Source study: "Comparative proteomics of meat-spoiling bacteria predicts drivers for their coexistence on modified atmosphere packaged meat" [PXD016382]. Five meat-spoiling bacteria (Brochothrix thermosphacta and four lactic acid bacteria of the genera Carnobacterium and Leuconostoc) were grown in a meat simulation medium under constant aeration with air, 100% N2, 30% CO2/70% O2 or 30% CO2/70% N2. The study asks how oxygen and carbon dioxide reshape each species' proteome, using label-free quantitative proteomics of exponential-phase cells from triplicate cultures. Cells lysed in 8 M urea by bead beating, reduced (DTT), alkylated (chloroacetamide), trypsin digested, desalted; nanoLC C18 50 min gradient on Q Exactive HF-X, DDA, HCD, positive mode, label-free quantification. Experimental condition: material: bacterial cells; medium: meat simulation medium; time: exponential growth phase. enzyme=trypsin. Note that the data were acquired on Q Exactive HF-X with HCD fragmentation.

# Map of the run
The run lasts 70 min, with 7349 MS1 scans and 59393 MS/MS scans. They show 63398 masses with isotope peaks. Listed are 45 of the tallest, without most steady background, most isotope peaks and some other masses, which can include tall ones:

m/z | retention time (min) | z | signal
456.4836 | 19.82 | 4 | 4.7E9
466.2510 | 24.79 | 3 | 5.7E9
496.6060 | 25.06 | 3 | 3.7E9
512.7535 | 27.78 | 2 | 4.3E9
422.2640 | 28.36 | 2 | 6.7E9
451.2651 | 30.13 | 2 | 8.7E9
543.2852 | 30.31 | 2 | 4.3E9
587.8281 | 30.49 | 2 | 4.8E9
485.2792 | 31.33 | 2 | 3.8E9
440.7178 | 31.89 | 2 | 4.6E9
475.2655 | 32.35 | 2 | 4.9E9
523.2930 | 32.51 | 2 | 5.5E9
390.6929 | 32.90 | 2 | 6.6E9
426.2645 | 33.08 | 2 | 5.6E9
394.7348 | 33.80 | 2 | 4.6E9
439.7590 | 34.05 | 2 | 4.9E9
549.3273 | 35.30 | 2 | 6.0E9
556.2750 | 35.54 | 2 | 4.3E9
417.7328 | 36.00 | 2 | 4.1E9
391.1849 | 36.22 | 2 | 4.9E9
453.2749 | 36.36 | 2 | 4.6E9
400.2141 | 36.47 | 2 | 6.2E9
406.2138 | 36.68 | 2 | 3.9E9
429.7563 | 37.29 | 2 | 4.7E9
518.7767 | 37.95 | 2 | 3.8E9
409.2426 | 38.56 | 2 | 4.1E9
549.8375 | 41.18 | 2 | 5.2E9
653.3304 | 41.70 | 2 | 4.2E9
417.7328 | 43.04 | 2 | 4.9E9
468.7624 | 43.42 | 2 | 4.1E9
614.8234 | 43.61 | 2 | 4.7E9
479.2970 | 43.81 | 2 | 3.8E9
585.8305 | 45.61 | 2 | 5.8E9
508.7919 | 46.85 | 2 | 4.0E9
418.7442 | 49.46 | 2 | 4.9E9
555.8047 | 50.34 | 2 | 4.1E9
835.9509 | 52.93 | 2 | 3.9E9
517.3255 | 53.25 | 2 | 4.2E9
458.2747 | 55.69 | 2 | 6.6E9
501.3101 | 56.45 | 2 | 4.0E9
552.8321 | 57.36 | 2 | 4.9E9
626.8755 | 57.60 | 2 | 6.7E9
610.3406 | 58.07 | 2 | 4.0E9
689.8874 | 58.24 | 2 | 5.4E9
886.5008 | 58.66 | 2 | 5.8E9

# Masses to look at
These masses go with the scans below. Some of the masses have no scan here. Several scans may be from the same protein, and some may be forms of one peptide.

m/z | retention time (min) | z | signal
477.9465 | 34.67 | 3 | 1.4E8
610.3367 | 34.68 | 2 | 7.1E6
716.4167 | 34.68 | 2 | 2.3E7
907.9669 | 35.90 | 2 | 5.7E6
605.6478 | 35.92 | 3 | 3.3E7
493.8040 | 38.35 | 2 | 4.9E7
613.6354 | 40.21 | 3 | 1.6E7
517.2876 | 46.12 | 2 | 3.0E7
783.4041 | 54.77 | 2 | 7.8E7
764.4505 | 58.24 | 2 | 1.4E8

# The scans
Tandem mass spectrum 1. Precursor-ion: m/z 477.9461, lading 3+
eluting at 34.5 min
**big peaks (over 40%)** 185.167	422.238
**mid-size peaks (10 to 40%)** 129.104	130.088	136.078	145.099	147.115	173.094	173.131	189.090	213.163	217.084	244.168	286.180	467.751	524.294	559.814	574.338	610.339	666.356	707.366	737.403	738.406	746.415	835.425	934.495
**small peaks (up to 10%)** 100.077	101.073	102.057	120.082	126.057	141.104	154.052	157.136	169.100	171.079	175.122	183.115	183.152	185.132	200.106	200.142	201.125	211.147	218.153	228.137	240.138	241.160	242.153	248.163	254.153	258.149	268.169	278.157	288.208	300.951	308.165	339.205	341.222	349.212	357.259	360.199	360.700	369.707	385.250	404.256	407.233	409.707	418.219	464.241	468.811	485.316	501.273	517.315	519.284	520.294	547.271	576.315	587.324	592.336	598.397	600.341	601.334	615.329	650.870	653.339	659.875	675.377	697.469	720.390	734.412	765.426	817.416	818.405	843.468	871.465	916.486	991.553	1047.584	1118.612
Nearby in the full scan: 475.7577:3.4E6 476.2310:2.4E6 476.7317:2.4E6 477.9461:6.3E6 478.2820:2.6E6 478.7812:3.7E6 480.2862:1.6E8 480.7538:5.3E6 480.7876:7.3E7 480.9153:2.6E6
Assignment: LVTAIVQDKDTTK
Conf.: 99%
From: Cyclic-di-AMP receptor (C122C_1511, A0A9Q3SWJ5)
Peaks accounted for:
| m/z | ion |
|---|---|
| 147.115 | y1 |
| 248.163 | y2 |
| 349.212 | y3 |
| 464.241 | y4 |
| 592.336 | y5 |
| 707.366 | y6 |
| 835.425 | y7 |
| 418.219 | y7++ |
| 934.495 | y8 |
| 467.751 | y8++ |
| 1047.584 | y9 |
| 524.294 | y9++ |
| 1118.612 | y10 |
| 559.814 | y10++ |
| 610.339 | y11++ |
| 659.875 | y12++ |
| 213.163 | b2 |
| 385.250 | b4 |
| 129.104 | y1-H2O |
| 130.088 | y1-NH3 |
| 817.416 | y7-H2O |
| 818.405 | y7-NH3 |
| 409.707 | y7-NH3++ |
| 916.486 | y8-H2O |
| 601.334 | y11-H2O++ |
| 650.870 | y12-H2O++ |
| 185.167 | a2 |
| 145.099 | TA-CO internal |
| 157.136 | AI-CO internal |
| 173.094 | TA internal |
| 173.131 | VT-CO internal |
| 183.115 | VT-H2O internal |
| 185.132 | AI internal |
| 189.090 | DT-CO internal |
| 200.142 | VQ-CO internal |
| 201.125 | VT internal |
| 217.084 | DT internal |
| 228.137 | VQ internal |
| 268.169 | TAI-H2O internal |
| 286.180 | TAI internal |
| 341.222 | IVQ internal |
| 101.073 | immonium Q |

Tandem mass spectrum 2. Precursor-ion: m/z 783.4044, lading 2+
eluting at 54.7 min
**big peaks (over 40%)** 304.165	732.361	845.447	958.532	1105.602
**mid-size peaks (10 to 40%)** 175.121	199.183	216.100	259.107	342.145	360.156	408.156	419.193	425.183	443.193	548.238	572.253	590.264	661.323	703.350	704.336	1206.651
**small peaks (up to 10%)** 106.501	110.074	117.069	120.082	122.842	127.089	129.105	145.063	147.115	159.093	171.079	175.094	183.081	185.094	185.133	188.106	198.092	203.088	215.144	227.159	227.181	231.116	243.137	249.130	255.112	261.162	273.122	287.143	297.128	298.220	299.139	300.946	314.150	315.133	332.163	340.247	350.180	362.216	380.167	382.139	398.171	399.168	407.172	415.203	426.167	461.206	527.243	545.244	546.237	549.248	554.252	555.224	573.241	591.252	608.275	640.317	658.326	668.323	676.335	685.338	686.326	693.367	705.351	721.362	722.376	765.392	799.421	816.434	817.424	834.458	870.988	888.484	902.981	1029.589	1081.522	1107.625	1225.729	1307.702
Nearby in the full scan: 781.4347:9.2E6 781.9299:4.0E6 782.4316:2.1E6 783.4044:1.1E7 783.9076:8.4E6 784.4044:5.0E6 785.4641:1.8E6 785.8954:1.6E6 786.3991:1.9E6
Assignment: SGNTTFLIAIEDER
Conf.: 99%
From: Cyclic-di-AMP receptor (C122C_1511, A0A9Q3SWJ5)
Peaks accounted for:
| m/z | ion |
|---|---|
| 175.121 | y1 |
| 304.165 | y2 |
| 419.193 | y3 |
| 548.238 | y4 |
| 661.323 | y5 |
| 732.361 | y6 |
| 845.447 | y7 |
| 958.532 | y8 |
| 1105.602 | y9 |
| 1206.651 | y10 |
| 1307.702 | y11 |
| 145.063 | b2 |
| 259.107 | b3 |
| 360.156 | b4 |
| 461.206 | b5 |
| 608.275 | b6 |
| 721.362 | b7 |
| 342.145 | b4-H2O |
| 443.193 | b5-H2O |
| 590.264 | b6-H2O |
| 591.252 | b6-NH3 |
| 703.350 | b7-H2O |
| 704.336 | b7-NH3 |
| 816.434 | b8-H2O |
| 817.424 | b8-NH3 |
| 117.069 | a2 |
| 332.163 | a4 |
| 693.367 | a7 |
| 188.106 | NT-CO internal |
| 215.144 | IE-CO internal |
| 216.100 | NT internal |
| 243.137 | IE internal |
| 255.112 | GNT-H2O internal |
| 261.162 | FL internal |
| 273.122 | GNT internal |
| 120.082 | immonium F |

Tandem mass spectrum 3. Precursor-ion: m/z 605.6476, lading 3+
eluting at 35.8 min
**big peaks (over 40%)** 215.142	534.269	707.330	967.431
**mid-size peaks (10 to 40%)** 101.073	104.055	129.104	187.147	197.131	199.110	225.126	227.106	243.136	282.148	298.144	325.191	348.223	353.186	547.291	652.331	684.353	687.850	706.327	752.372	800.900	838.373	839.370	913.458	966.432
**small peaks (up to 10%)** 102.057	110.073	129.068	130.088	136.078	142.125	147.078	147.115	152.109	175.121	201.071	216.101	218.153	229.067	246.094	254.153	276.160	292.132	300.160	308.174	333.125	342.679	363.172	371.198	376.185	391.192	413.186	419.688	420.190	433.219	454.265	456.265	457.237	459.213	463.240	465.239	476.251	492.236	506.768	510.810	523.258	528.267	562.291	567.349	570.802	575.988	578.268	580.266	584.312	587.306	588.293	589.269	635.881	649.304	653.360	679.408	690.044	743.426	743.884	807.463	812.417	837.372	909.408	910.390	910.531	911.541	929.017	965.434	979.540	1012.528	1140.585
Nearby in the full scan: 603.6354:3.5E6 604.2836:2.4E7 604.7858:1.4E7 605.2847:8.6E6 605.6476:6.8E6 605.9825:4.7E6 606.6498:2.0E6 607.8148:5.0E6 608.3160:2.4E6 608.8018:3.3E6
Assignment: LTPEAYQVTQHAATER
Conf.: 99%
From: peptide-methionine (R)-S-oxide reductase (msrB, A0A9Q3SWK8)
Peaks accounted for:
| m/z | ion |
|---|---|
| 175.121 | y1 |
| 476.251 | y4 |
| 547.291 | y5 |
| 684.353 | y6 |
| 342.679 | y6++ |
| 812.417 | y7 |
| 913.458 | y8 |
| 457.237 | y8++ |
| 1012.528 | y9 |
| 506.768 | y9++ |
| 1140.585 | y10 |
| 570.802 | y10++ |
| 652.331 | y11++ |
| 687.850 | y12++ |
| 752.372 | y13++ |
| 800.900 | y14++ |
| 534.269 | y14+++ |
| 215.142 | b2 |
| 562.291 | y10-NH3++ |
| 197.131 | b2-H2O |
| 187.147 | a2 |
| 298.144 | PEA internal |
| 363.172 | AYQ internal |
| 589.269 | PEAYQ internal |
| 101.073 | immonium Q |
| 102.057 | immonium E |
| 110.073 | immonium H |
| 136.078 | immonium Y |
Looks chimeric with: EIGAMGADNMAK (2+, m/z 604.28): y1 147.115, y2 218.153, b2 243.136, b3 300.160, b4 371.198, y4 463.240, y5 578.268, y6 649.304, y7 706.327, y8 837.372, y10 965.434

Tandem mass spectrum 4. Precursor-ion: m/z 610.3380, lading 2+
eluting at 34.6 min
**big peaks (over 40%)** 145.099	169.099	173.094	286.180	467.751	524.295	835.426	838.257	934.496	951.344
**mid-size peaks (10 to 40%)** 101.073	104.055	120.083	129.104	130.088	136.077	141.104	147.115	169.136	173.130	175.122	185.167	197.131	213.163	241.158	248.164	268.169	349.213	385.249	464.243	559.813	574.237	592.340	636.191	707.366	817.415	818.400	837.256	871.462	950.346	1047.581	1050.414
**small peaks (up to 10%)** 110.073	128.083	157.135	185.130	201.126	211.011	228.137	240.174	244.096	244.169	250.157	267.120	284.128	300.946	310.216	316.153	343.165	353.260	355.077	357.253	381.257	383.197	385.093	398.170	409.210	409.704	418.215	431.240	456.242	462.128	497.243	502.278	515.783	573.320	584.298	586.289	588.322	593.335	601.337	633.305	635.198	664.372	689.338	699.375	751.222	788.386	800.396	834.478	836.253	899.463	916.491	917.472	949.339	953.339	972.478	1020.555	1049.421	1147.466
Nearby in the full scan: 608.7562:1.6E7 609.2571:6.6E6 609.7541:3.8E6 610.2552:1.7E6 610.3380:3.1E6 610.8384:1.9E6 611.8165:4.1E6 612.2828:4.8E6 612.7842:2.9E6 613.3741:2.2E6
Against scan 1, this peptide measures about 212.16 Da lighter. The two peak together, so the shorter may have broken off the longer in the ion source. Recurring here: scan 1's y6, y7, y7++, y8, y8++, y9, y9++ and y10++. Shifted by that mass: scan 1's b4 to 173.094 (b2 here).
Assignment: TAIVQDKDTTK
Conf.: 99%
From: Cyclic-di-AMP receptor (C122C_1511, A0A9Q3SWJ5)
Peaks accounted for:
| m/z | ion |
|---|---|
| 147.115 | y1 |
| 248.164 | y2 |
| 349.213 | y3 |
| 464.243 | y4 |
| 592.340 | y5 |
| 707.366 | y6 |
| 835.426 | y7 |
| 418.215 | y7++ |
| 934.496 | y8 |
| 467.751 | y8++ |
| 1047.581 | y9 |
| 524.295 | y9++ |
| 559.813 | y10++ |
| 173.094 | b2 |
| 286.180 | b3 |
| 385.249 | b4 |
| 871.462 | b8 |
| 129.104 | y1-H2O |
| 130.088 | y1-NH3 |
| 817.415 | y7-H2O |
| 818.400 | y7-NH3 |
| 409.210 | y7-H2O++ |
| 409.704 | y7-NH3++ |
| 916.491 | y8-H2O |
| 917.472 | y8-NH3 |
| 515.783 | y9-NH3++ |
| 268.169 | b3-H2O |
| 145.099 | a2 |
| 357.253 | a4 |
| 601.337 | parent-H2O++ |
| 157.135 | AI-CO internal |
| 185.130 | AI internal |
| 185.167 | IV-CO internal |
| 213.163 | IV internal |
| 228.137 | VQ internal |
| 244.096 | QD internal |
| 343.165 | VQD internal |
| 101.073 | immonium Q |

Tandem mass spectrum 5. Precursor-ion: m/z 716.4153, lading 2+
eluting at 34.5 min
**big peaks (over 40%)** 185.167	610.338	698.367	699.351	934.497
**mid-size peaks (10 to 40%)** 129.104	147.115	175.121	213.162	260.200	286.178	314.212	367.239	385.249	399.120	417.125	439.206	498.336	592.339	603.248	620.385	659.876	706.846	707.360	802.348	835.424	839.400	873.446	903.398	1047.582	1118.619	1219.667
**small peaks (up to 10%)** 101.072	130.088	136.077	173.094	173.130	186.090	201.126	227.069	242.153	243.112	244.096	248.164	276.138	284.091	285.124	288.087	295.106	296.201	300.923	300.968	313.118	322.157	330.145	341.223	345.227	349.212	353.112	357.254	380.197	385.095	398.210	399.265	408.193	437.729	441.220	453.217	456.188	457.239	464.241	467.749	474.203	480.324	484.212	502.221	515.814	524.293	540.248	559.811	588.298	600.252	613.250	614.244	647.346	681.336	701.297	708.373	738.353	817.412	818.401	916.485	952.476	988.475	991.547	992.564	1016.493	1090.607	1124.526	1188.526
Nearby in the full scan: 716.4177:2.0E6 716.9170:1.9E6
Same neutral mass as scan 1, in a different charge state and at about the same time. The peaks in common include scan 1's y8, y8++, y9, y9++, y10, y10++, y11++ and y12++.
Assignment: LVTAIVQDKDTTK
Conf.: 99%
From: Cyclic-di-AMP receptor (C122C_1511, A0A9Q3SWJ5)
Peaks accounted for:
| m/z | ion |
|---|---|
| 147.115 | y1 |
| 248.164 | y2 |
| 349.212 | y3 |
| 464.241 | y4 |
| 592.339 | y5 |
| 707.360 | y6 |
| 835.424 | y7 |
| 934.497 | y8 |
| 467.749 | y8++ |
| 1047.582 | y9 |
| 524.293 | y9++ |
| 1118.619 | y10 |
| 559.811 | y10++ |
| 1219.667 | y11 |
| 610.338 | y11++ |
| 659.876 | y12++ |
| 213.162 | b2 |
| 314.212 | b3 |
| 385.249 | b4 |
| 498.336 | b5 |
| 129.104 | y1-H2O |
| 130.088 | y1-NH3 |
| 817.412 | y7-H2O |
| 818.401 | y7-NH3 |
| 916.485 | y8-H2O |
| 296.201 | b3-H2O |
| 367.239 | b4-H2O |
| 480.324 | b5-H2O |
| 185.167 | a2 |
| 357.254 | a4 |
| 286.178 | TAI internal |
| 341.223 | IVQ internal |
| 101.072 | immonium Q |

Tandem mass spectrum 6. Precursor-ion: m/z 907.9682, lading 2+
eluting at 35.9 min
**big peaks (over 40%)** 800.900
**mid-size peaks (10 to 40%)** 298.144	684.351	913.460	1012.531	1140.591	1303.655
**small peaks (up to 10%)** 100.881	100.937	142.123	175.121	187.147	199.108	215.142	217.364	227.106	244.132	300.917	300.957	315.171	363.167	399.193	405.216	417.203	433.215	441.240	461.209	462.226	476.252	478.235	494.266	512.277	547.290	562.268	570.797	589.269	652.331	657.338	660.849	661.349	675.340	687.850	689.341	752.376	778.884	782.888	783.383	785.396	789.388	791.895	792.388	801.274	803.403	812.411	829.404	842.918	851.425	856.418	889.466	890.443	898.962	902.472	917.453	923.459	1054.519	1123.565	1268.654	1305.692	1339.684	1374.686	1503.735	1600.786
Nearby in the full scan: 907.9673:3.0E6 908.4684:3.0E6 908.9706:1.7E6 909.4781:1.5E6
The same neutral mass as scan 3, in a different charge state and at about the same time. Shared peaks include that scan's y8, y9, y10, y10++, y11++, y12++, y13++ and y14++.
Assignment: LTPEAYQVTQHAATER
Conf.: 99%
From: peptide-methionine (R)-S-oxide reductase (msrB, A0A9Q3SWK8)
Peaks accounted for:
| m/z | ion |
|---|---|
| 175.121 | y1 |
| 405.216 | y3 |
| 476.252 | y4 |
| 547.290 | y5 |
| 684.351 | y6 |
| 812.411 | y7 |
| 913.460 | y8 |
| 1012.531 | y9 |
| 1140.591 | y10 |
| 570.797 | y10++ |
| 1303.655 | y11 |
| 652.331 | y11++ |
| 1374.686 | y12 |
| 687.850 | y12++ |
| 1503.735 | y13 |
| 752.376 | y13++ |
| 1600.786 | y14 |
| 800.900 | y14++ |
| 851.425 | y15++ |
| 215.142 | b2 |
| 441.240 | b4 |
| 512.277 | b5 |
| 675.340 | b6 |
| 803.403 | b7 |
| 902.472 | b8 |
| 1268.654 | b11 |
| 1339.684 | b12 |
| 1123.565 | y10-NH3 |
| 791.895 | y14-H2O++ |
| 792.388 | y14-NH3++ |
| 842.918 | y15-NH3++ |
| 494.266 | b5-H2O |
| 657.338 | b6-H2O |
| 785.396 | b7-H2O |
| 187.147 | a2 |
| 898.962 | parent-H2O++ |
| 199.108 | TP internal |
| 227.106 | PE internal |
| 244.132 | AAT internal |
| 298.144 | PEA internal |
| 399.193 | TPEA internal |
| 461.209 | PEAY internal |
| 589.269 | PEAYQ internal |

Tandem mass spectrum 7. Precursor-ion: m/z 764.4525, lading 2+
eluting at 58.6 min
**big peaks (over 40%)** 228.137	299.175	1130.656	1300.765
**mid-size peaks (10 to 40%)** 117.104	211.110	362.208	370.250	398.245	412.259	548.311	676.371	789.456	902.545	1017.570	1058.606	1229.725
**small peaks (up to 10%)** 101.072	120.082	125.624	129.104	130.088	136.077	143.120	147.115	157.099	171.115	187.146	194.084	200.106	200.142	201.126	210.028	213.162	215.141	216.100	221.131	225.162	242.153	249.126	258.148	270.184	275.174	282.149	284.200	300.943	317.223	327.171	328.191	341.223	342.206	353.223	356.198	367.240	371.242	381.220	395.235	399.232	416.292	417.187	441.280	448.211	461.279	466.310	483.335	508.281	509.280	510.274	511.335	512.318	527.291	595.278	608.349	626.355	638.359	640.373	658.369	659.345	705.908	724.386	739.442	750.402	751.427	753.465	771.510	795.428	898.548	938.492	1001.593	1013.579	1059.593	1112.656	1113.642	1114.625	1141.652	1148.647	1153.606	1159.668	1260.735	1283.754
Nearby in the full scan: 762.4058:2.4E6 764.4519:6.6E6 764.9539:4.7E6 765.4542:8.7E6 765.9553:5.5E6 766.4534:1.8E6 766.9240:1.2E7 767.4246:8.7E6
Assignment: VQAVLDIIQSVSQK
Conf.: 99%
From: Cyclic-di-AMP receptor (C122C_1511, A0A9Q3SWJ5)
Peaks accounted for:
| m/z | ion |
|---|---|
| 147.115 | y1 |
| 275.174 | y2 |
| 362.208 | y3 |
| 461.279 | y4 |
| 548.311 | y5 |
| 676.371 | y6 |
| 789.456 | y7 |
| 395.235 | y7++ |
| 902.545 | y8 |
| 1017.570 | y9 |
| 1130.656 | y10 |
| 1229.725 | y11 |
| 1300.765 | y12 |
| 228.137 | b2 |
| 299.175 | b3 |
| 398.245 | b4 |
| 511.335 | b5 |
| 626.355 | b6 |
| 739.442 | b7 |
| 129.104 | y1-H2O |
| 130.088 | y1-NH3 |
| 258.148 | y2-NH3 |
| 659.345 | y6-NH3 |
| 705.908 | y13-H2O++ |
| 211.110 | b2-NH3 |
| 282.149 | b3-NH3 |
| 381.220 | b4-NH3 |
| 608.349 | b6-H2O |
| 200.142 | a2 |
| 370.250 | a4 |
| 483.335 | a5 |
| 143.120 | AV-CO internal |
| 171.115 | AV internal |
| 200.106 | QA internal |
| 213.162 | VL internal |
| 216.100 | QS internal |
| 242.153 | IQ internal |
| 284.200 | AVL internal |
| 328.191 | VLD internal |
| 342.206 | LDI internal |
| 399.232 | AVLD internal |
| 412.259 | QAVL internal |
| 101.072 | immonium Q |
Looks chimeric with: GVLTTGTEIEIVGLK (2+, m/z 765.45): b2 157.099, b3 270.184, y3 317.223, y4 416.292, y7 771.510, y11 1159.668

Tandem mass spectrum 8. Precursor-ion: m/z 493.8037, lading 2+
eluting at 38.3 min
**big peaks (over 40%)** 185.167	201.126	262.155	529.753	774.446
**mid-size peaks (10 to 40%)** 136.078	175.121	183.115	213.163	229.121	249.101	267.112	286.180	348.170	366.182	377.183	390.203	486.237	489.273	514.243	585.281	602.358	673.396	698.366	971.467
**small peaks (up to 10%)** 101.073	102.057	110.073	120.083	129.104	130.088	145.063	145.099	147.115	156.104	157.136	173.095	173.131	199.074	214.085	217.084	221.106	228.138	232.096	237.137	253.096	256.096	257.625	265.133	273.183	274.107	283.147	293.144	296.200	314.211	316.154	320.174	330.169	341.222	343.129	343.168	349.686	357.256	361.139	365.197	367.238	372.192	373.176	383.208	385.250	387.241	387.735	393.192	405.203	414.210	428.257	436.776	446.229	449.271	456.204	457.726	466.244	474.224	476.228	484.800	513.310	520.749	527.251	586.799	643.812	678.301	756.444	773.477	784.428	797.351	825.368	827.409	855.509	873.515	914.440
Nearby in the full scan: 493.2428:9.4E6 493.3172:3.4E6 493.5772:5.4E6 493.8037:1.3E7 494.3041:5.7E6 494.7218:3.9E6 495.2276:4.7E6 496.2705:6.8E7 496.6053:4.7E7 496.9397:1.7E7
Against scan 5, the neutral mass is about 445.22 Da lighter. Shared peaks include that scan's b2, b3, b4 and y1. Moved by the same mass: scan 5's y7 to 390.203 (y3 here), y8 to 489.273 (y4 here), y9 to 602.358 (y5 here), y10 to 673.396 (y6 here), y11 to 774.446 (y7 here).
Assignment: LVTAIVQDK
Conf.: 99%
From: Cyclic-di-AMP receptor (C122C_1511, A0A9Q3SWJ5)
Peaks accounted for:
| m/z | ion |
|---|---|
| 147.115 | y1 |
| 390.203 | y3 |
| 489.273 | y4 |
| 602.358 | y5 |
| 673.396 | y6 |
| 774.446 | y7 |
| 873.515 | y8 |
| 213.163 | b2 |
| 314.211 | b3 |
| 385.250 | b4 |
| 129.104 | y1-H2O |
| 130.088 | y1-NH3 |
| 372.192 | y3-H2O |
| 373.176 | y3-NH3 |
| 855.509 | y8-H2O |
| 428.257 | y8-H2O++ |
| 296.200 | b3-H2O |
| 367.238 | b4-H2O |
| 185.167 | a2 |
| 357.256 | a4 |
| 484.800 | parent-H2O++ |
| 286.180 | TAI internal |
| 341.222 | IVQ internal |
| 343.168 | VQD internal |
| 101.073 | immonium Q |

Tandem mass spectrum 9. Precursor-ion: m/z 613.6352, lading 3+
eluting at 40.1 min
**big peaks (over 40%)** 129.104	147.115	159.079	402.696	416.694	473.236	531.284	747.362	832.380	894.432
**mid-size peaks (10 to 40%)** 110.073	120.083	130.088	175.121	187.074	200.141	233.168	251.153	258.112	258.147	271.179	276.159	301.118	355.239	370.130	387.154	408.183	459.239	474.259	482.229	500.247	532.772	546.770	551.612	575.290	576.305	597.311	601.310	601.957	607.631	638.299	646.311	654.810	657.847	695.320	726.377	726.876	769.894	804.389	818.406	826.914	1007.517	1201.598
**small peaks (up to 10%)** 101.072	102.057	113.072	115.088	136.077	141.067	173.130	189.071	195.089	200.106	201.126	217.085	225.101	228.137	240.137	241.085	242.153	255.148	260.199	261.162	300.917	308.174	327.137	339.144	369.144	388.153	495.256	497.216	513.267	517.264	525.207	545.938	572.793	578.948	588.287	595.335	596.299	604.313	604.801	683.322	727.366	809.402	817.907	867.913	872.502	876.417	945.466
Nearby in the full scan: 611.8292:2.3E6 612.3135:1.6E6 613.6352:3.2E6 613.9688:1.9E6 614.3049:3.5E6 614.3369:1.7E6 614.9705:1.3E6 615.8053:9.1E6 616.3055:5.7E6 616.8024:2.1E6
Assignment: DANSHLGHLFTDGPTEK
Conf.: 99%
From: peptide-methionine (R)-S-oxide reductase (msrB, A0A9Q3SWK8)
Peaks accounted for:
| m/z | ion |
|---|---|
| 147.115 | y1 |
| 276.159 | y2 |
| 474.259 | y4 |
| 531.284 | y5 |
| 646.311 | y6 |
| 747.362 | y7 |
| 894.432 | y8 |
| 1007.517 | y9 |
| 572.793 | y10++ |
| 1201.598 | y11 |
| 601.310 | y11++ |
| 657.847 | y12++ |
| 726.377 | y13++ |
| 769.894 | y14++ |
| 826.914 | y15++ |
| 551.612 | y15+++ |
| 575.290 | y16+++ |
| 187.074 | b2 |
| 301.118 | b3 |
| 388.153 | b4 |
| 525.207 | b5 |
| 638.299 | b6 |
| 695.320 | b7 |
| 832.380 | b8 |
| 416.694 | b8++ |
| 945.466 | b9 |
| 473.236 | b9++ |
| 546.770 | b10++ |
| 654.810 | b12++ |
| 683.322 | b13++ |
| 129.104 | y1-H2O |
| 130.088 | y1-NH3 |
| 258.147 | y2-H2O |
| 876.417 | y8-H2O |
| 495.256 | y9-H2O++ |
| 817.907 | y15-H2O++ |
| 818.406 | y15-NH3++ |
| 408.183 | b8-NH3++ |
| 588.287 | b11-H2O++ |
| 159.079 | a2 |
| 497.216 | a5 |
| 804.389 | a8 |
| 607.631 | parent-H2O+++ |
| 195.089 | GH internal |
| 217.085 | TD internal |
| 225.101 | SH internal |
| 233.168 | LF-CO internal |
| 251.153 | HL internal |
| 261.162 | LF internal |
| 308.174 | HLG internal |
| 339.144 | NSH internal |
| 102.057 | immonium E |
| 110.073 | immonium H |
| 120.083 | immonium F |
| 726.876 | y13++ isotope |

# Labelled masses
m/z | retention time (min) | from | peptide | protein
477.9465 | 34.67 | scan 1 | LVTAIVQDKDTTK | Cyclic-di-AMP receptor (A0A9Q3SWJ5)
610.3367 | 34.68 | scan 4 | TAIVQDKDTTK | Cyclic-di-AMP receptor (A0A9Q3SWJ5)
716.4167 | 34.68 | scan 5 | LVTAIVQDKDTTK | Cyclic-di-AMP receptor (A0A9Q3SWJ5)
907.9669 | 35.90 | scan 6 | LTPEAYQVTQHAATER | msrB
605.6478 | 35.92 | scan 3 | LTPEAYQVTQHAATER | msrB
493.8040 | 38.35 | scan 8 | LVTAIVQDK | Cyclic-di-AMP receptor (A0A9Q3SWJ5)
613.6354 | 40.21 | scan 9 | DANSHLGHLFTDGPTEK | msrB
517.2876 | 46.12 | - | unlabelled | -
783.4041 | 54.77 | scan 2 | SGNTTFLIAIEDER | Cyclic-di-AMP receptor (A0A9Q3SWJ5)
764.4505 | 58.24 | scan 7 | VQAVLDIIQSVSQK | Cyclic-di-AMP receptor (A0A9Q3SWJ5)

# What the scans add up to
- Scans 1, 2, 4, 5, 7 and 8: 5 peptides of Cyclic-di-AMP receptor (C122C_1511, A0A9Q3SWJ5). These scans cover residues 3-15 and 39-66 of its 109 residues.
- Scans 3, 6 and 9: 2 peptides of peptide-methionine (R)-S-oxide reductase (msrB, A0A9Q3SWK8). These scans cover residues 13-28 and 96-112 of its 145 residues.